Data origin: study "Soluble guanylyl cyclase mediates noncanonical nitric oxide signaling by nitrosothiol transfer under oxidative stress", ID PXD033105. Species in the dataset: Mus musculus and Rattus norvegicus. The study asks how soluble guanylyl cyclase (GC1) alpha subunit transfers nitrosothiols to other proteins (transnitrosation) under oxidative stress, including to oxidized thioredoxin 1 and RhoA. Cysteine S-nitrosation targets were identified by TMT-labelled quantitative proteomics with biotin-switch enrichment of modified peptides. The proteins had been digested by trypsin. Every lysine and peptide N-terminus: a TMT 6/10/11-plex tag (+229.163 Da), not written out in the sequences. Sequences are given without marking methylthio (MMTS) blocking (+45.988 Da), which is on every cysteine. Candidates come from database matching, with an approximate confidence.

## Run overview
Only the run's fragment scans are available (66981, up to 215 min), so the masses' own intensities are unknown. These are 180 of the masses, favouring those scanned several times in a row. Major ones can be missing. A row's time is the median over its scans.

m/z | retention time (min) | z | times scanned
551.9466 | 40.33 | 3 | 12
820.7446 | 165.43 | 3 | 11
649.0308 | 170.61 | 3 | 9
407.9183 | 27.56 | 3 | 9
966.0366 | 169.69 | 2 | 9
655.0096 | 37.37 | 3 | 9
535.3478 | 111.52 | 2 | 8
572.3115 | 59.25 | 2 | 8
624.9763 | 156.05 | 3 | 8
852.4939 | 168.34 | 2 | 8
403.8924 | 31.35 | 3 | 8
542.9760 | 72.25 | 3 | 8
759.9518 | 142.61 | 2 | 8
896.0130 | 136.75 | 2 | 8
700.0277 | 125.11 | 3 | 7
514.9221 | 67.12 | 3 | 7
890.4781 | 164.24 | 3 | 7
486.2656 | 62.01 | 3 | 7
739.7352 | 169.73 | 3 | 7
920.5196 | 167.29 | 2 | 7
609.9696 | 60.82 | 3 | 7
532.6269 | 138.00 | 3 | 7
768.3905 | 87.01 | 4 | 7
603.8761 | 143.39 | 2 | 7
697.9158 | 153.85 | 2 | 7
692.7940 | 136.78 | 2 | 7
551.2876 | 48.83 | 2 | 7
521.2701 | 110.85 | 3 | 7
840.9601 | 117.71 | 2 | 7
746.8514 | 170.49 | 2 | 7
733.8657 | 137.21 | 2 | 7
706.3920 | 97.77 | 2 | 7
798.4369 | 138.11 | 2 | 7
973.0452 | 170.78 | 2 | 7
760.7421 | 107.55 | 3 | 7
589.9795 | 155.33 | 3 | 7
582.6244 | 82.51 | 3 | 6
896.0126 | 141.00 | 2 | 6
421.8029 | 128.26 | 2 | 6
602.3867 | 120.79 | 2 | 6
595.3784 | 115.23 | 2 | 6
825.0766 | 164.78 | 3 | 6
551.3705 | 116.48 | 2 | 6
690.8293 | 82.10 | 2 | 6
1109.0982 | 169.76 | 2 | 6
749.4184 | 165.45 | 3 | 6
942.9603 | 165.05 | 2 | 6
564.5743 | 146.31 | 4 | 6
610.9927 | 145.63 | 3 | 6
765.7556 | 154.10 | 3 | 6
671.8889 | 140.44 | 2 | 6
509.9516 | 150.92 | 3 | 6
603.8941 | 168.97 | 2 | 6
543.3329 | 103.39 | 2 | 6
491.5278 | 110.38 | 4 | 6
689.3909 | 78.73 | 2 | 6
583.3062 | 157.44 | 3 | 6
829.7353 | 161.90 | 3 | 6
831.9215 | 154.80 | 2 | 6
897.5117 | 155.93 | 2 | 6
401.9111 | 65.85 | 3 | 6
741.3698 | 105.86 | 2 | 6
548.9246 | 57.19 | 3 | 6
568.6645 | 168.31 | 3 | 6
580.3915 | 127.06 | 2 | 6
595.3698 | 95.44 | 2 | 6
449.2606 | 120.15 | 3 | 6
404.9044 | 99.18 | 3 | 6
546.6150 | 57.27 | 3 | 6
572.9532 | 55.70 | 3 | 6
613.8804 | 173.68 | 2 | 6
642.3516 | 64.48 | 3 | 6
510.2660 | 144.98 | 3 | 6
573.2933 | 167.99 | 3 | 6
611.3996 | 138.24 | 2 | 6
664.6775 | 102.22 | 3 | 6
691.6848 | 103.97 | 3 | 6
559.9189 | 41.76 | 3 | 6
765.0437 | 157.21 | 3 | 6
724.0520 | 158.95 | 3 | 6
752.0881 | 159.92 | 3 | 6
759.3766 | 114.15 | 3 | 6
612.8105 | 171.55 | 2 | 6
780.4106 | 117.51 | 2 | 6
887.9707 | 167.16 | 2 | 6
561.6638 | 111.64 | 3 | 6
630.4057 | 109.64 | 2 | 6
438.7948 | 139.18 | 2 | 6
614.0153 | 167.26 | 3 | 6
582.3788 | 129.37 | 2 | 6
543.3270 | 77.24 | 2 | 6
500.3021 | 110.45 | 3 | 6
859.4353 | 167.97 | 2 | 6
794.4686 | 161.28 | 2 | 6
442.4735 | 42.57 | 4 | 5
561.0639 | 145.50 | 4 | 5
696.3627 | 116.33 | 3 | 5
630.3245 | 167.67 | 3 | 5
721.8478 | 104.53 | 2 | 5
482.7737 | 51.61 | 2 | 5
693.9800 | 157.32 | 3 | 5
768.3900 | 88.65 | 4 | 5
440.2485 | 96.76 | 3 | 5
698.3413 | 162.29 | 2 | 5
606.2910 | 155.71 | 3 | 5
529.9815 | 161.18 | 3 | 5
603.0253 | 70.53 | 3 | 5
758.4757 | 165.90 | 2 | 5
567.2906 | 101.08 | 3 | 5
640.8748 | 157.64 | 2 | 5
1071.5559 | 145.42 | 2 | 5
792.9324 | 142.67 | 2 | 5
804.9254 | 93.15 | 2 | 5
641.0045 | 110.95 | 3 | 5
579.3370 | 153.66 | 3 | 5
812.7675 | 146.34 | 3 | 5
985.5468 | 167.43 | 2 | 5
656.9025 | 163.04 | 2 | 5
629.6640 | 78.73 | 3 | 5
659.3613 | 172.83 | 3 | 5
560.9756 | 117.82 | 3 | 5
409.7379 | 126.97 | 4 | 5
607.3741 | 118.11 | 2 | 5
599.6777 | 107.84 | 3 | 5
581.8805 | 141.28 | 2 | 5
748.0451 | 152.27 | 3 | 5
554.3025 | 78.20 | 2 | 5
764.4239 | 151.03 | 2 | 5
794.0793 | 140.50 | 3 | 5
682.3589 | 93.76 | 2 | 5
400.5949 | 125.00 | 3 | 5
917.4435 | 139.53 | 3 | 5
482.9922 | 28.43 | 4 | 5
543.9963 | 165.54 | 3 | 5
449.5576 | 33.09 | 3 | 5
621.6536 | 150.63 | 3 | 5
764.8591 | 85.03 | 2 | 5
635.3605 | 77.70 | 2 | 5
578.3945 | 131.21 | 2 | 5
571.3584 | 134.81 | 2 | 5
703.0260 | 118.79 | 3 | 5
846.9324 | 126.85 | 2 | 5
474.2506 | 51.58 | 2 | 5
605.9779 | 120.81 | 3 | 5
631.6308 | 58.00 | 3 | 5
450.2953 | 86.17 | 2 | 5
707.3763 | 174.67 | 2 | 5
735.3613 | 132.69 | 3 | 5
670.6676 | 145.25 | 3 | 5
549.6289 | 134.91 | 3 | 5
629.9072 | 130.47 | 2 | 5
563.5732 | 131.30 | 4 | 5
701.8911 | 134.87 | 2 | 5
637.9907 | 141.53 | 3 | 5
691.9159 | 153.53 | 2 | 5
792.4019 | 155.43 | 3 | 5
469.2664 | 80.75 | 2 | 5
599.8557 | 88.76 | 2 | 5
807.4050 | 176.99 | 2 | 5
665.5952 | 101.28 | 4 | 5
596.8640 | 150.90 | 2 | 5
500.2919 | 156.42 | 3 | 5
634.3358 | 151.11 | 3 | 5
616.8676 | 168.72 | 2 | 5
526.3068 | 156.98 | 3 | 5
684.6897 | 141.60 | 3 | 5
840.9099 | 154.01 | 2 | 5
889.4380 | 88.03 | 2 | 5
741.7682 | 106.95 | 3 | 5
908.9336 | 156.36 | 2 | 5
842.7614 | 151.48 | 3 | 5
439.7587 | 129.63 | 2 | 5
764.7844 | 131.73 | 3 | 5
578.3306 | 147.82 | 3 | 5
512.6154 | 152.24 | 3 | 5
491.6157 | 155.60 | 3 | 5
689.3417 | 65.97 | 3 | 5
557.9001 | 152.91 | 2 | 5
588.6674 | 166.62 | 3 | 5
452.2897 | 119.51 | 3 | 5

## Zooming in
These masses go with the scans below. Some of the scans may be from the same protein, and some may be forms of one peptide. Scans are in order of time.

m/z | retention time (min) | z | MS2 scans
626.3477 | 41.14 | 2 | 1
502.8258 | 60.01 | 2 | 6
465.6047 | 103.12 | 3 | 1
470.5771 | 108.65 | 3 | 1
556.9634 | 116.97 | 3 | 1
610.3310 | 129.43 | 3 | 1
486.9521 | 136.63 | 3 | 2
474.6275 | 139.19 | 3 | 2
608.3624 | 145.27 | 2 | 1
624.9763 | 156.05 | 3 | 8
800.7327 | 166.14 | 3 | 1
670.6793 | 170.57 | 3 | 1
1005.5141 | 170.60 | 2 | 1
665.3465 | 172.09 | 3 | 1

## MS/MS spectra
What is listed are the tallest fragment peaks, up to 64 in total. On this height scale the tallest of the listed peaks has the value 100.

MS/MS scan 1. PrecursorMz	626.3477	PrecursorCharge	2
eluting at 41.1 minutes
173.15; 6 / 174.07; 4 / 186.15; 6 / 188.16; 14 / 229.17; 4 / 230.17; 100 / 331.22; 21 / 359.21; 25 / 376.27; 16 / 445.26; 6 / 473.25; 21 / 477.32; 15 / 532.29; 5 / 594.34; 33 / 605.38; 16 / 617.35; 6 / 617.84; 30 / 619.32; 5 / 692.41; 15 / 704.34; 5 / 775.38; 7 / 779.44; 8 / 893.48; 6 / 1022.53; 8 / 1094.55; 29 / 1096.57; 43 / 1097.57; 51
Matched peaks: y1 at 376.27 | y2 at 477.32 | y4 at 605.38 | y5 at 692.41 | y6 at 779.44 | y7 at 893.48 | b1 at 359.21 | b2 at 473.25 | b5 at 704.34 | b6 at 775.38 | a1 at 331.22 | a2 at 445.26 | a3 at 532.29 | precursor-H2O++ at 617.35 | precursor-NH3++ at 617.84 | cleaved tag at 230.17
Peptide call: ENSSGATK, probability 0.95
Protein: Collagen alpha-1(VI) chain (Col6a1, D3ZUL3, Rattus norvegicus)

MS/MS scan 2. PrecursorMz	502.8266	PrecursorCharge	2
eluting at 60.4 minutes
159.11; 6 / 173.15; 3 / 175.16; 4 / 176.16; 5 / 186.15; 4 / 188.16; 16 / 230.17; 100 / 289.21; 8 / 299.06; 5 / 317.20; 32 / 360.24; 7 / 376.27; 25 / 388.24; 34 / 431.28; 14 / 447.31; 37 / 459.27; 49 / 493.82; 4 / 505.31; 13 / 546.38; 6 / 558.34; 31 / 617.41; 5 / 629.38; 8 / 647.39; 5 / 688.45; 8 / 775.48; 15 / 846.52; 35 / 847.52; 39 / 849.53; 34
Matched peaks: nothing assigned
Peptide call: no peptide assigned

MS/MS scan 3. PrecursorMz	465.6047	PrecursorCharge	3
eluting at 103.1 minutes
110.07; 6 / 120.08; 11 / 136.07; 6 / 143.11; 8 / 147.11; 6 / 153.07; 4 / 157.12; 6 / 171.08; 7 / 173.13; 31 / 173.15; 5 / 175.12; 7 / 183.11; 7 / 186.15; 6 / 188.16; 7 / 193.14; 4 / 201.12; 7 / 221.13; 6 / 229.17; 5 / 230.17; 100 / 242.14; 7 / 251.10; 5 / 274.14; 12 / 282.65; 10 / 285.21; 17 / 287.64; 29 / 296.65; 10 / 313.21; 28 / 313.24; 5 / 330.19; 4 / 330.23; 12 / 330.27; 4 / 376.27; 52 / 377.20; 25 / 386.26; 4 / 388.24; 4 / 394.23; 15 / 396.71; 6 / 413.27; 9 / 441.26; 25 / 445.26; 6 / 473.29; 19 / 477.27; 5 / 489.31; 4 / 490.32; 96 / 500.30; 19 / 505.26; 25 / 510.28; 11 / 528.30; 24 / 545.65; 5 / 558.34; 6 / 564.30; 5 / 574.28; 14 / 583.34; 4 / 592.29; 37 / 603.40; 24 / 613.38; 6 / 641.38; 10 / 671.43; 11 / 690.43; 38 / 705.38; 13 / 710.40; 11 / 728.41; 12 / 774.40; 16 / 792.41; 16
Matched peaks: y1 at 376.27 | y2 at 490.32 | y3 at 603.40 | y4 at 690.43 | b1 at 377.20 | b2 at 505.26 | b3 at 592.29 | b4 at 705.38 | b5 at 792.41 | y2-NH3 at 473.29 | b2-CH4SO at 441.26 | b3-CH4SO at 528.30 | b3-H2O at 574.28 | b4-CH4SO at 641.38 | b5-CH4SO at 728.41 | b5-H2O at 774.40 | a2 at 477.27 | a3 at 564.30 | internal-SL-CO at 173.13 | internal-SL-H2O at 183.11 | internal-SL at 201.12 | cleaved tag at 230.17
Peptide call: M[Oxidation]QSLSLNK, probability 0.99
Protein: 28 kDa heat- and acid-stable phosphoprotein (Pdap1, Q62785, Rattus norvegicus)

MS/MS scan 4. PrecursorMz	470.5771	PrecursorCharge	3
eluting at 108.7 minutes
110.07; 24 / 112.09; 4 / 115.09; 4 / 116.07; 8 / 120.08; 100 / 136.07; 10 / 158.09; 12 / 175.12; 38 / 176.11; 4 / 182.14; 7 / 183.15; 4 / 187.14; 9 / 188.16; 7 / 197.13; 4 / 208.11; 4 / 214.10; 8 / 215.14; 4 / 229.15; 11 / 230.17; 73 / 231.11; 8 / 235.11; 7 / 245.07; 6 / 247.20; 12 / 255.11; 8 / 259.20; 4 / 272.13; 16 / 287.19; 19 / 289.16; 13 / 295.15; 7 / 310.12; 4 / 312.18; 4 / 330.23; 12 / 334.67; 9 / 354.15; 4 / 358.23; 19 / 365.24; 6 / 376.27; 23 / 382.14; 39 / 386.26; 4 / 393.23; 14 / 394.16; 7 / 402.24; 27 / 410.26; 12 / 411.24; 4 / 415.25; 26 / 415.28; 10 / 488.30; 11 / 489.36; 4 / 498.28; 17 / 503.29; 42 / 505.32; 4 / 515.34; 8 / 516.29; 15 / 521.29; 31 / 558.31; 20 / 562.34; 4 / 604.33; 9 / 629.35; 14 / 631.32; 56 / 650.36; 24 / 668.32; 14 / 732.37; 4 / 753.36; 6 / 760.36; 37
Matched peaks: y1 at 175.12 | y2 at 289.16 | y3 at 402.24 | y4 at 503.29 | y5 at 650.36 | b1 at 287.19 | b2 at 358.23 | b3 at 415.25 | b4 at 516.29 | b5 at 631.32 | b6 at 760.36 | y1-NH3 at 158.09 | y2-NH3 at 272.13 | b4-H2O at 498.28 | a1 at 259.20 | a2 at 330.23 | a4 at 488.30 | a6 at 732.37 | internal-TL-CO at 187.14 | internal-TL-H2O at 197.13 | internal-TL at 215.14 | internal-DE at 245.07 | imm R-NH3 at 112.09 | imm F at 120.08 | cleaved tag at 230.17
Peptide call: GAGTDEFTLNR, probability 0.99
Protein: Annexin A3 (Anxa3, P14669, Rattus norvegicus)

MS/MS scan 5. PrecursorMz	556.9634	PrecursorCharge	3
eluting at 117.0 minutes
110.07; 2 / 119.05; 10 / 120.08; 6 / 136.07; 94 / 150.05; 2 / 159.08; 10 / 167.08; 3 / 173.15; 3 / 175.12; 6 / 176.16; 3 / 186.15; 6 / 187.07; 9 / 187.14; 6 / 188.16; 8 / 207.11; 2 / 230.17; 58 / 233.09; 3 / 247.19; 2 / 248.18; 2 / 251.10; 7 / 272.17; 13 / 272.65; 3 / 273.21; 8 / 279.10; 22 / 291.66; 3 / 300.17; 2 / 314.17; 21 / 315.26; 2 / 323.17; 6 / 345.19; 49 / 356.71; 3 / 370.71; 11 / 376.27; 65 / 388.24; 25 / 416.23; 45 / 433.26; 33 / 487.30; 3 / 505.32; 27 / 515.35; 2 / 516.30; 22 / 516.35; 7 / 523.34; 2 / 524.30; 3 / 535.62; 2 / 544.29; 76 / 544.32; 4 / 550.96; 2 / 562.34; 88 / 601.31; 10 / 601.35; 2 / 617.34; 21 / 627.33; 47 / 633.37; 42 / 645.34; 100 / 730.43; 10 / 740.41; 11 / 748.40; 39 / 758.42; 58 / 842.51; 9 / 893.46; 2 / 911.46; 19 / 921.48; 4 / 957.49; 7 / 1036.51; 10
Matched peaks: y1 at 376.27 | y2 at 505.32 | y3 at 562.34 | y4 at 633.37 | y5 at 748.40 | y6 at 911.46 | y9++ at 627.33 | b1 at 345.19 | b2 at 416.23 | b3 at 544.29 | b4 at 645.34 | b5 at 758.42 | b6 at 921.48 | b7 at 1036.51 | y2-H2O at 487.30 | y6-H2O at 893.46 | b5-H2O at 740.41 | a2 at 388.24 | a3 at 516.30 | a4 at 617.34 | a5 at 730.43 | precursor-H2O+++ at 550.96 | internal-DA-CO at 159.08 | internal-DA at 187.07 | internal-YD-CO at 251.10 | internal-YD at 279.10 | imm Y at 136.07 | cleaved tag at 230.17
Peptide call: DAQTLYDAGEK, probability 0.99
Protein: Annexin A3 (Anxa3, P14669, Rattus norvegicus)

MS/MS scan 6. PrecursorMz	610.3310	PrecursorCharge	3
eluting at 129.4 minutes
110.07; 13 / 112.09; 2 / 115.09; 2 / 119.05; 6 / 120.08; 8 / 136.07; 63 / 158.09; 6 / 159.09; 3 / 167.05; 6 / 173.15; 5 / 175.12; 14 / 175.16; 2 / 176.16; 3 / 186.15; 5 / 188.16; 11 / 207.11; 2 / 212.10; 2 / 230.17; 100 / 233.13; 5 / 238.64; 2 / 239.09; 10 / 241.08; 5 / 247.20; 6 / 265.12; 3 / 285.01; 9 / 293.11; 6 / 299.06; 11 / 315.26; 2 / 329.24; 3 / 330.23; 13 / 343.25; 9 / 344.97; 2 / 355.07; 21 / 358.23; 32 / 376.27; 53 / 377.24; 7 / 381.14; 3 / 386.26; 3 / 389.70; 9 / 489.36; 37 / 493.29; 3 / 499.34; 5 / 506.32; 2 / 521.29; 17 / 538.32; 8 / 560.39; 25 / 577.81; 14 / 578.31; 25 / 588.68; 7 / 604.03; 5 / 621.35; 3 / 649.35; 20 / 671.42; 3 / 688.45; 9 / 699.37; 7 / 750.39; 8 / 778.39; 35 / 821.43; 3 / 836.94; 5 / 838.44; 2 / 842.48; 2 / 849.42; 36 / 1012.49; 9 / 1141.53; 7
Matched peaks: y1 at 376.27 | y2 at 489.36 | y3 at 560.39 | y4 at 688.45 | b1 at 358.23 | b2 at 521.29 | b3 at 649.35 | b4 at 778.39 | b5 at 849.42 | b6 at 1012.49 | b7 at 1141.53 | y4-NH3 at 671.42 | a1 at 330.23 | a2 at 493.29 | a3 at 621.35 | a4 at 750.39 | a5 at 821.43 | internal-YE-CO at 265.12 | internal-YE at 293.11 | imm Y at 136.07 | cleaved tag at 230.17
Peptide call: QYQEAYEQALK, probability 0.99
Protein: Annexin A3 (Anxa3, P14669, Rattus norvegicus)

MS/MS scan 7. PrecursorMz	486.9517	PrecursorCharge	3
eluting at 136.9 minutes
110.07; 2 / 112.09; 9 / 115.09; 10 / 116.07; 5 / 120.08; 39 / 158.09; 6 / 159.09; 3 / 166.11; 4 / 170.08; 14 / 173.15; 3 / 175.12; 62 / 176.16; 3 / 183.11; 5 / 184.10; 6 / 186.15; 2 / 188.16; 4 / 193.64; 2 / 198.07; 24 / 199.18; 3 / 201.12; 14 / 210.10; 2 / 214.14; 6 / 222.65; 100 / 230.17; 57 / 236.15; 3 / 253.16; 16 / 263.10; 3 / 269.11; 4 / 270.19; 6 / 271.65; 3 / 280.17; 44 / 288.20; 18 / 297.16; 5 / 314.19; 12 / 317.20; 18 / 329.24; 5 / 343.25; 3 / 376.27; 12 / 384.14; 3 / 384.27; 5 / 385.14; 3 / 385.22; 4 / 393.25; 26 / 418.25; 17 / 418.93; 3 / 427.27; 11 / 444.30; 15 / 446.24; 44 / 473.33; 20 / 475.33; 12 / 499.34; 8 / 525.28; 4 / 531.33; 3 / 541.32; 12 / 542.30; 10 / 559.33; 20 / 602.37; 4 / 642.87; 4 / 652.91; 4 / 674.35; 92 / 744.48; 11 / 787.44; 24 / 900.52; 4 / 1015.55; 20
Matched peaks: y1 at 175.12 | y2++ at 166.11 | y3 at 444.30 | y3++ at 222.65 | y4++ at 280.17 | y6++ at 393.25 | b1 at 317.20 | b2 at 446.24 | b3 at 559.33 | b4 at 674.35 | b5 at 787.44 | b6 at 900.52 | b7 at 1015.55 | b9++ at 642.87 | y1-NH3 at 158.09 | y2-NH3 at 314.19 | y3-NH3 at 427.27 | y3-NH3++ at 214.14 | y4-NH3 at 542.30 | y4-NH3++ at 271.65 | b3-H2O at 541.32 | a2 at 418.25 | a3 at 531.33 | internal-IR at 270.19 | internal-DIR at 385.22 | imm R-NH3 at 112.09 | cleaved tag at 230.17
Peptide call: SEIDLLDIRR, probability 0.99
Protein: Annexin A3 (Anxa3, P14669, Rattus norvegicus)

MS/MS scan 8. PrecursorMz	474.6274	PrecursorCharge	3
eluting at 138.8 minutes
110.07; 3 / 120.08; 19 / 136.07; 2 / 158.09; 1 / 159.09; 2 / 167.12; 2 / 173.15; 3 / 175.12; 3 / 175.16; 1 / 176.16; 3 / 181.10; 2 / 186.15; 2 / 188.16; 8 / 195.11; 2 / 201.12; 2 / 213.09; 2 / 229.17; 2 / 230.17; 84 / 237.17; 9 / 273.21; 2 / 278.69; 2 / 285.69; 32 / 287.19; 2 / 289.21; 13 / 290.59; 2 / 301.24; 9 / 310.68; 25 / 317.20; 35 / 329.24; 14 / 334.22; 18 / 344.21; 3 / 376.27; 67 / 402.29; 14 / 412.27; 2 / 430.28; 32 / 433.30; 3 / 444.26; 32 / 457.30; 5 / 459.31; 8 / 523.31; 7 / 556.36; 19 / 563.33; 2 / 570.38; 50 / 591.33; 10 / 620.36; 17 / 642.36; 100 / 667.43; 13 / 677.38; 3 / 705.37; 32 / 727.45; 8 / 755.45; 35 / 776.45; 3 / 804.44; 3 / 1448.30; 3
Matched peaks: y1 at 376.27 | y2++ at 237.17 | y3 at 570.38 | y3++ at 285.69 | y4 at 667.43 | y4++ at 334.22 | b1 at 317.20 | b2 at 430.28 | b4 at 642.36 | b5 at 755.45 | b2-H2O at 412.27 | a1 at 289.21 | a2 at 402.29 | a5 at 727.45 | internal-PP-CO at 167.12 | internal-PP at 195.11 | internal-PD at 213.09 | cleaved tag at 230.17
Peptide call: SLPDLPPPK, probability 0.99
Protein: Actin filament-associated protein 1-like 2 (Afap1l2, Q5DTU0, Mus musculus)
Likely co-fragmented peptide: VDFNVPM[Oxidation]K, charge 3, m/z 475.27; its peaks: b2 at 444.26 | y2 at 523.31 | b3 at 591.33 | y3 at 620.36 | b4 at 705.37 | b5 at 804.44

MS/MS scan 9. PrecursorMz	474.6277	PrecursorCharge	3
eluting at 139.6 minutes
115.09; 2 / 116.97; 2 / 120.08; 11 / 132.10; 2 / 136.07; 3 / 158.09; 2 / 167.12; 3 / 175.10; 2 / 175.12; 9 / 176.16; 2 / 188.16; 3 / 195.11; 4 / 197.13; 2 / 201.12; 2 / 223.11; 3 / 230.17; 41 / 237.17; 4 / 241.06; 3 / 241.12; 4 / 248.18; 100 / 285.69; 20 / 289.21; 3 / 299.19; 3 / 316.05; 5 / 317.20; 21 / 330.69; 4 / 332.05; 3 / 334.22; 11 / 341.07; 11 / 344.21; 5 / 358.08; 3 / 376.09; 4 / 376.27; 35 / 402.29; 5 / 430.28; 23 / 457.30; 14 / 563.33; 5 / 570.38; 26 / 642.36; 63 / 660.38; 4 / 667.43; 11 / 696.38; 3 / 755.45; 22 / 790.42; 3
Same precursor as scan 8. The peaks in common include that scan's b4, b5, y1, y2++, y3, y3++, y4 and y4++.
Matched peaks: y1 at 376.27 | y2++ at 237.17 | y3 at 570.38 | y3++ at 285.69 | y4 at 667.43 | y4++ at 334.22 | b1 at 317.20 | b2 at 430.28 | b4 at 642.36 | b5 at 755.45 | a1 at 289.21 | a2 at 402.29 | internal-PP-CO at 167.12 | internal-PP at 195.11 | cleaved tag at 230.17
Peptide call: SLPDLPPPK, probability 0.99
Protein: Actin filament-associated protein 1-like 2 (Afap1l2, Q5DTU0, Mus musculus)

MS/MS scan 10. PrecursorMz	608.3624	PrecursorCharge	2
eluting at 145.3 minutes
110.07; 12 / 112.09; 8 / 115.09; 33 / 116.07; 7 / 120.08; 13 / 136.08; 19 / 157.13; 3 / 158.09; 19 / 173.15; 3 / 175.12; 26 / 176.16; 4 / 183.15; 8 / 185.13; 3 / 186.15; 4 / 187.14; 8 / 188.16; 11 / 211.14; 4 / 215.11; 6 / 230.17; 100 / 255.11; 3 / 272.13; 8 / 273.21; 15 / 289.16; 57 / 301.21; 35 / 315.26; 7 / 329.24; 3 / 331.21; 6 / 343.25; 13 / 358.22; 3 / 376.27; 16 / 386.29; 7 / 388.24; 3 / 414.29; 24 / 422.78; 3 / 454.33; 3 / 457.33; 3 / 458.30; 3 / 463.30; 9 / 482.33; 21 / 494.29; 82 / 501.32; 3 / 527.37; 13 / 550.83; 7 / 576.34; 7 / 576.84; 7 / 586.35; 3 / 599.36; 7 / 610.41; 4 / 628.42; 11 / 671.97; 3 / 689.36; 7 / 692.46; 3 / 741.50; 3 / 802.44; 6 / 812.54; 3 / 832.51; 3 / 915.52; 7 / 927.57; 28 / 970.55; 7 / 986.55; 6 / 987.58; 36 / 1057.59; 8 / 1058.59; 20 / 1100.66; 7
Matched peaks: y1 at 175.12 | y3 at 289.16 | y7 at 689.36 | y8 at 802.44 | y9 at 915.52 | b1 at 301.21 | b2 at 414.29 | b3 at 527.37 | b4 at 628.42 | b5 at 741.50 | b6 at 812.54 | b7 at 927.57 | y1-NH3 at 158.09 | y2-NH3 at 215.11 | y3-NH3 at 272.13 | b4-H2O at 610.41 | a1 at 273.21 | a2 at 386.29 | precursor-H2O++ at 599.36 | imm R-NH3 at 112.09 | cleaved tag at 230.17
Peptide call: ALLTLADGGR, probability 0.99
Protein: Annexin A3 (Anxa3, P14669, Rattus norvegicus)

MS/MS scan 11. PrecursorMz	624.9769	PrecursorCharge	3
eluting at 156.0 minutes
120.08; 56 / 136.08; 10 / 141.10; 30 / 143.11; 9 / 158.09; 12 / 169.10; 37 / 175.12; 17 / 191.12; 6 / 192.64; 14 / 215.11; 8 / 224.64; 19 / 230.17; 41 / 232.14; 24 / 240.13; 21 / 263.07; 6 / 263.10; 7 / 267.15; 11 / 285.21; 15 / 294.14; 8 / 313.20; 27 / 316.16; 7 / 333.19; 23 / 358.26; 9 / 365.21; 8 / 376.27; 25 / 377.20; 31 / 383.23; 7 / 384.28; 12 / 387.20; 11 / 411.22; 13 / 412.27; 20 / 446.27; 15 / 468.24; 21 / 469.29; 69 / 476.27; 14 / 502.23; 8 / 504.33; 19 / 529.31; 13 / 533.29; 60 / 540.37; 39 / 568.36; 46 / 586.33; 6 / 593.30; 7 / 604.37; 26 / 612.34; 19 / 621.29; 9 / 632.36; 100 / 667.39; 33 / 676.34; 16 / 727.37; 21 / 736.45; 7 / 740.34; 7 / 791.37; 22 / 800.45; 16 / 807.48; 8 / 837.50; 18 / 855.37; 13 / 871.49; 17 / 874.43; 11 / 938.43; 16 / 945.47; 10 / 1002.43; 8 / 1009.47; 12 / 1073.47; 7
Matched peaks: nothing assigned
Peptide call: unknown

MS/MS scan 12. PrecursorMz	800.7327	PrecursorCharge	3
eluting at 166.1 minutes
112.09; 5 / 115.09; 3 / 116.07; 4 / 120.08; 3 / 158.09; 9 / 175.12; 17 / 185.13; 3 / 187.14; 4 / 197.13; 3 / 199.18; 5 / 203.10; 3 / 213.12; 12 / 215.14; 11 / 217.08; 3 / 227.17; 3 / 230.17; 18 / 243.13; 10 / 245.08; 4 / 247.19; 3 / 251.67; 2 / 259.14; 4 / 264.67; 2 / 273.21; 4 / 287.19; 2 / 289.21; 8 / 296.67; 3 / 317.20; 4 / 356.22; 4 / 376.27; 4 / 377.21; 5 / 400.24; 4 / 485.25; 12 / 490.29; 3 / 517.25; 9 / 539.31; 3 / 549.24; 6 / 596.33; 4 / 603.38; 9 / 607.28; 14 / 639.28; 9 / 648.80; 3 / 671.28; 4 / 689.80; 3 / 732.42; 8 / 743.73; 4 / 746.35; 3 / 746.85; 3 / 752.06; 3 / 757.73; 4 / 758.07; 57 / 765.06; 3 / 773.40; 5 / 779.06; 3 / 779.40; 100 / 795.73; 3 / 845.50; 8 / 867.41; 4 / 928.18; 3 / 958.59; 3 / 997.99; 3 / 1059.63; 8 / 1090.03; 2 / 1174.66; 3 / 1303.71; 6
Matched peaks: y1 at 175.12 | y3 at 377.21 | y4 at 490.29 | y5 at 603.38 | y6 at 732.42 | y7 at 845.50 | y8 at 958.59 | y9 at 1059.63 | y10 at 1174.66 | y11 at 1303.71 | b1 at 317.20 | b8++ at 549.24 | b10++ at 671.28 | y1-NH3 at 158.09 | y2-NH3 at 259.14 | b2-CH4SO at 400.24 | a1 at 289.21 | precursor-CH4SO+++ at 779.40 | internal-LIE at 356.22 | imm R-NH3 at 112.09 | cleaved tag at 230.17
Peptide call: SM[Oxidation]RGM[Oxidation]GTDEDTLIEILTTR, probability 0.99
Protein: Annexin A3 (Anxa3, P14669, Rattus norvegicus)

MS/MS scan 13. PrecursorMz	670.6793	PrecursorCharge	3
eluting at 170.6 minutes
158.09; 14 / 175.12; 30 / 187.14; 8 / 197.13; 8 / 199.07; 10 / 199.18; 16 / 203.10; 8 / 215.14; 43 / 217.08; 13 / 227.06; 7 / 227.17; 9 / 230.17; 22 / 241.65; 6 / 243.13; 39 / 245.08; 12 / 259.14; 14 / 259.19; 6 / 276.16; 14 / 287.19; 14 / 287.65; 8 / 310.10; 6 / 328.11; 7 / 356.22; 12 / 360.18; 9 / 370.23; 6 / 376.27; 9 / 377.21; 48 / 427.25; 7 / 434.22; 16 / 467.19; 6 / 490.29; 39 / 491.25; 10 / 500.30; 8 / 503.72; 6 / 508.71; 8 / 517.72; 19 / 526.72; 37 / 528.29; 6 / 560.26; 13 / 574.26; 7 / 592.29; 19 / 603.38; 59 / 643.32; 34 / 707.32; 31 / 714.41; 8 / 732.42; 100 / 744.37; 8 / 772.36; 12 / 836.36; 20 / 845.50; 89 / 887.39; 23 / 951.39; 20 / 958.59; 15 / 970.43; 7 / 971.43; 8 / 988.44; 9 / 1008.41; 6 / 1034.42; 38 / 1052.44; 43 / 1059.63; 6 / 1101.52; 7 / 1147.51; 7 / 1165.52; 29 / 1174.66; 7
Compared with scan 12, the neutral mass is about 390.16 Da lighter. Recurring here: scan 12's y3, y4, y5, y6, y7, y8, y9 and y10.
Matched peaks: y1 at 175.12 | y2 at 276.16 | y3 at 377.21 | y4 at 490.29 | y5 at 603.38 | y6 at 732.42 | y7 at 845.50 | y8 at 958.59 | y9 at 1059.63 | y10 at 1174.66 | b1 at 287.19 | b2 at 434.22 | b3 at 491.25 | b4 at 592.29 | b5 at 707.32 | b6 at 836.36 | b7 at 951.39 | b8 at 1052.44 | b9 at 1165.52 | y1-NH3 at 158.09 | y2-NH3 at 259.14 | y3-NH3 at 360.18 | y6-H2O at 714.41 | b2-CH4SO at 370.23 | b3-CH4SO at 427.25 | b4-CH4SO at 528.29 | b5-CH4SO at 643.32 | b6-CH4SO at 772.36 | b7-CH4SO at 887.39 | b8-CH4SO at 988.44 | b8-H2O at 1034.42 | b9-CH4SO at 1101.52 | b9-H2O at 1147.51 | a1 at 259.19 | internal-TL-CO at 187.14 | internal-TL-H2O at 197.13 | internal-TD-H2O at 199.07 | internal-LI-CO at 199.18 | internal-TT at 203.10 | internal-TL at 215.14 | internal-TD at 217.08 | internal-DE-H2O at 227.06 | internal-LI at 227.17 | internal-IE at 243.13 | internal-DE at 245.08 | internal-LIE at 356.22 | cleaved tag at 230.17
Peptide call: GM[Oxidation]GTDEDTLIEILTTR, probability 0.99
Protein: Annexin A3 (Anxa3, P14669, Rattus norvegicus)

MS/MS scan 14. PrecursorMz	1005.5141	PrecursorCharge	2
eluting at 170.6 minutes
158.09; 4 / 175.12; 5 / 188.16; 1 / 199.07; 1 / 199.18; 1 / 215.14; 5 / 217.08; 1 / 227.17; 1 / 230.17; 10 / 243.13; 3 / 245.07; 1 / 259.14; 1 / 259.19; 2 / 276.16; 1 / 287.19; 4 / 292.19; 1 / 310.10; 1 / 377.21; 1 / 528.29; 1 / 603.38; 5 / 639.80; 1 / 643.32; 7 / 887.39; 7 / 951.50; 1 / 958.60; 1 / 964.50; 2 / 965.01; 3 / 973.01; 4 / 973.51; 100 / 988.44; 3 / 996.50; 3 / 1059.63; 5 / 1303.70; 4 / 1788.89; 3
The same neutral mass as scan 13, in a different charge state and at about the same time. The peaks in common include that scan's b1, y1, y2, y3, y5, y8 and y9.
Matched peaks: y1 at 175.12 | y2 at 276.16 | y3 at 377.21 | y5 at 603.38 | y8 at 958.60 | y9 at 1059.63 | y11 at 1303.70 | b1 at 287.19 | y1-NH3 at 158.09 | y2-NH3 at 259.14 | b4-CH4SO at 528.29 | b5-CH4SO at 643.32 | b7-CH4SO at 887.39 | b8-CH4SO at 988.44 | a1 at 259.19 | precursor-CH4SO++ at 973.51 | precursor-H2O++ at 996.50 | cleaved tag at 230.17
Peptide call: GM[Oxidation]GTDEDTLIEILTTR, probability 0.99
Protein: Annexin A3 (Anxa3, P14669, Rattus norvegicus)

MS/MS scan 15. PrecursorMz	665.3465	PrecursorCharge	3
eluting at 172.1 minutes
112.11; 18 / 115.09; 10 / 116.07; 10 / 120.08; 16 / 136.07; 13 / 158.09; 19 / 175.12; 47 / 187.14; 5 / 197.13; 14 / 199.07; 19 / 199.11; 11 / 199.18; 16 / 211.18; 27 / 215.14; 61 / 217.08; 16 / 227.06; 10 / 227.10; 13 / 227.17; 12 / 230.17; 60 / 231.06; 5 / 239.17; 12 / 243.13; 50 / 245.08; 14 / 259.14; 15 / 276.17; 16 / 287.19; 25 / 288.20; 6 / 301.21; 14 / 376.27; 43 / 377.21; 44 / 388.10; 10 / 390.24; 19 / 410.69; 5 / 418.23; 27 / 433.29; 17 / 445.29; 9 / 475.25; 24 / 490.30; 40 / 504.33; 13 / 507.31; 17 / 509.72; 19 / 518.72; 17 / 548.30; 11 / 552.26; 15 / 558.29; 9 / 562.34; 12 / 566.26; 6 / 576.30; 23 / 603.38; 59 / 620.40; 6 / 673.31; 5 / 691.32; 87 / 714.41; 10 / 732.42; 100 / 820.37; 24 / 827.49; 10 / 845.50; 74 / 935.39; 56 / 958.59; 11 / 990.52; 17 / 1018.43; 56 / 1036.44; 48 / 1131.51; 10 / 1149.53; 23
Compared with scan 14, this peptide measures about 16.00 Da lighter. Recurring here: scan 14's b1, y1, y2, y3, y5 and y8.
Matched peaks: y1 at 175.12 | y2 at 276.17 | y3 at 377.21 | y4 at 490.30 | y5 at 603.38 | y6 at 732.42 | y7 at 845.50 | y8 at 958.59 | b1 at 287.19 | b2 at 418.23 | b3 at 475.25 | b4 at 576.30 | b5 at 691.32 | b6 at 820.37 | b7 at 935.39 | b8 at 1036.44 | b9 at 1149.53 | y1-NH3 at 158.09 | y2-NH3 at 259.14 | y6-H2O at 714.41 | y7-H2O at 827.49 | b4-H2O at 558.29 | b5-H2O at 673.31 | b8-H2O at 1018.43 | b9-H2O at 1131.51 | a2 at 390.24 | a4 at 548.30 | internal-TL-CO at 187.14 | internal-TL-H2O at 197.13 | internal-TD-H2O at 199.07 | internal-LI-CO at 199.18 | internal-TL at 215.14 | internal-TD at 217.08 | internal-DE-H2O at 227.06 | internal-LI at 227.17 | internal-IE at 243.13 | internal-DE at 245.08 | cleaved tag at 230.17
Peptide call: GMGTDEDTLIEILTTR, probability 0.99
Protein: Annexin A3 (Anxa3, P14669, Rattus norvegicus)

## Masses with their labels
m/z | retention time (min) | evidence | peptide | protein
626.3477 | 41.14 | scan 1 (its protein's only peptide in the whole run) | ENSSGATK | Col6a1 (rests on one peptide)
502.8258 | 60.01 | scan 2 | no label | -
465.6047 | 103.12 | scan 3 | M[Oxidation]QSLSLNK | Pdap1
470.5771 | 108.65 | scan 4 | GAGTDEFTLNR | Anxa3
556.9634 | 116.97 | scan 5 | DAQTLYDAGEK | Anxa3
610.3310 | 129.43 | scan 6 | QYQEAYEQALK | Anxa3
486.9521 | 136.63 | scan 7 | SEIDLLDIRR | Anxa3
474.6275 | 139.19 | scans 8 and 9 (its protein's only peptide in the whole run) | SLPDLPPPK | Afap1l2 (rests on one peptide)
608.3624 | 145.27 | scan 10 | ALLTLADGGR | Anxa3
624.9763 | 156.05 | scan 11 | no label | -
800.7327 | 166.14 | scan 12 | SM[Oxidation]RGM[Oxidation]GTDEDTLIEILTTR | Anxa3
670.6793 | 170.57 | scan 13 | GM[Oxidation]GTDEDTLIEILTTR | Anxa3
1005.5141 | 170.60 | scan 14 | GM[Oxidation]GTDEDTLIEILTTR | Anxa3
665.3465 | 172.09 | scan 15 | GMGTDEDTLIEILTTR | Anxa3

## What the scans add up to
- Scans 4, 5, 6, 7, 10, 12, 13, 14 and 15: 7 peptides of Annexin A3 (Anxa3, P14669, Rattus norvegicus). These scans cover residues 60-70, 103-121, 156-165, 179-189, 265-275 and 281-290 of its 324 residues.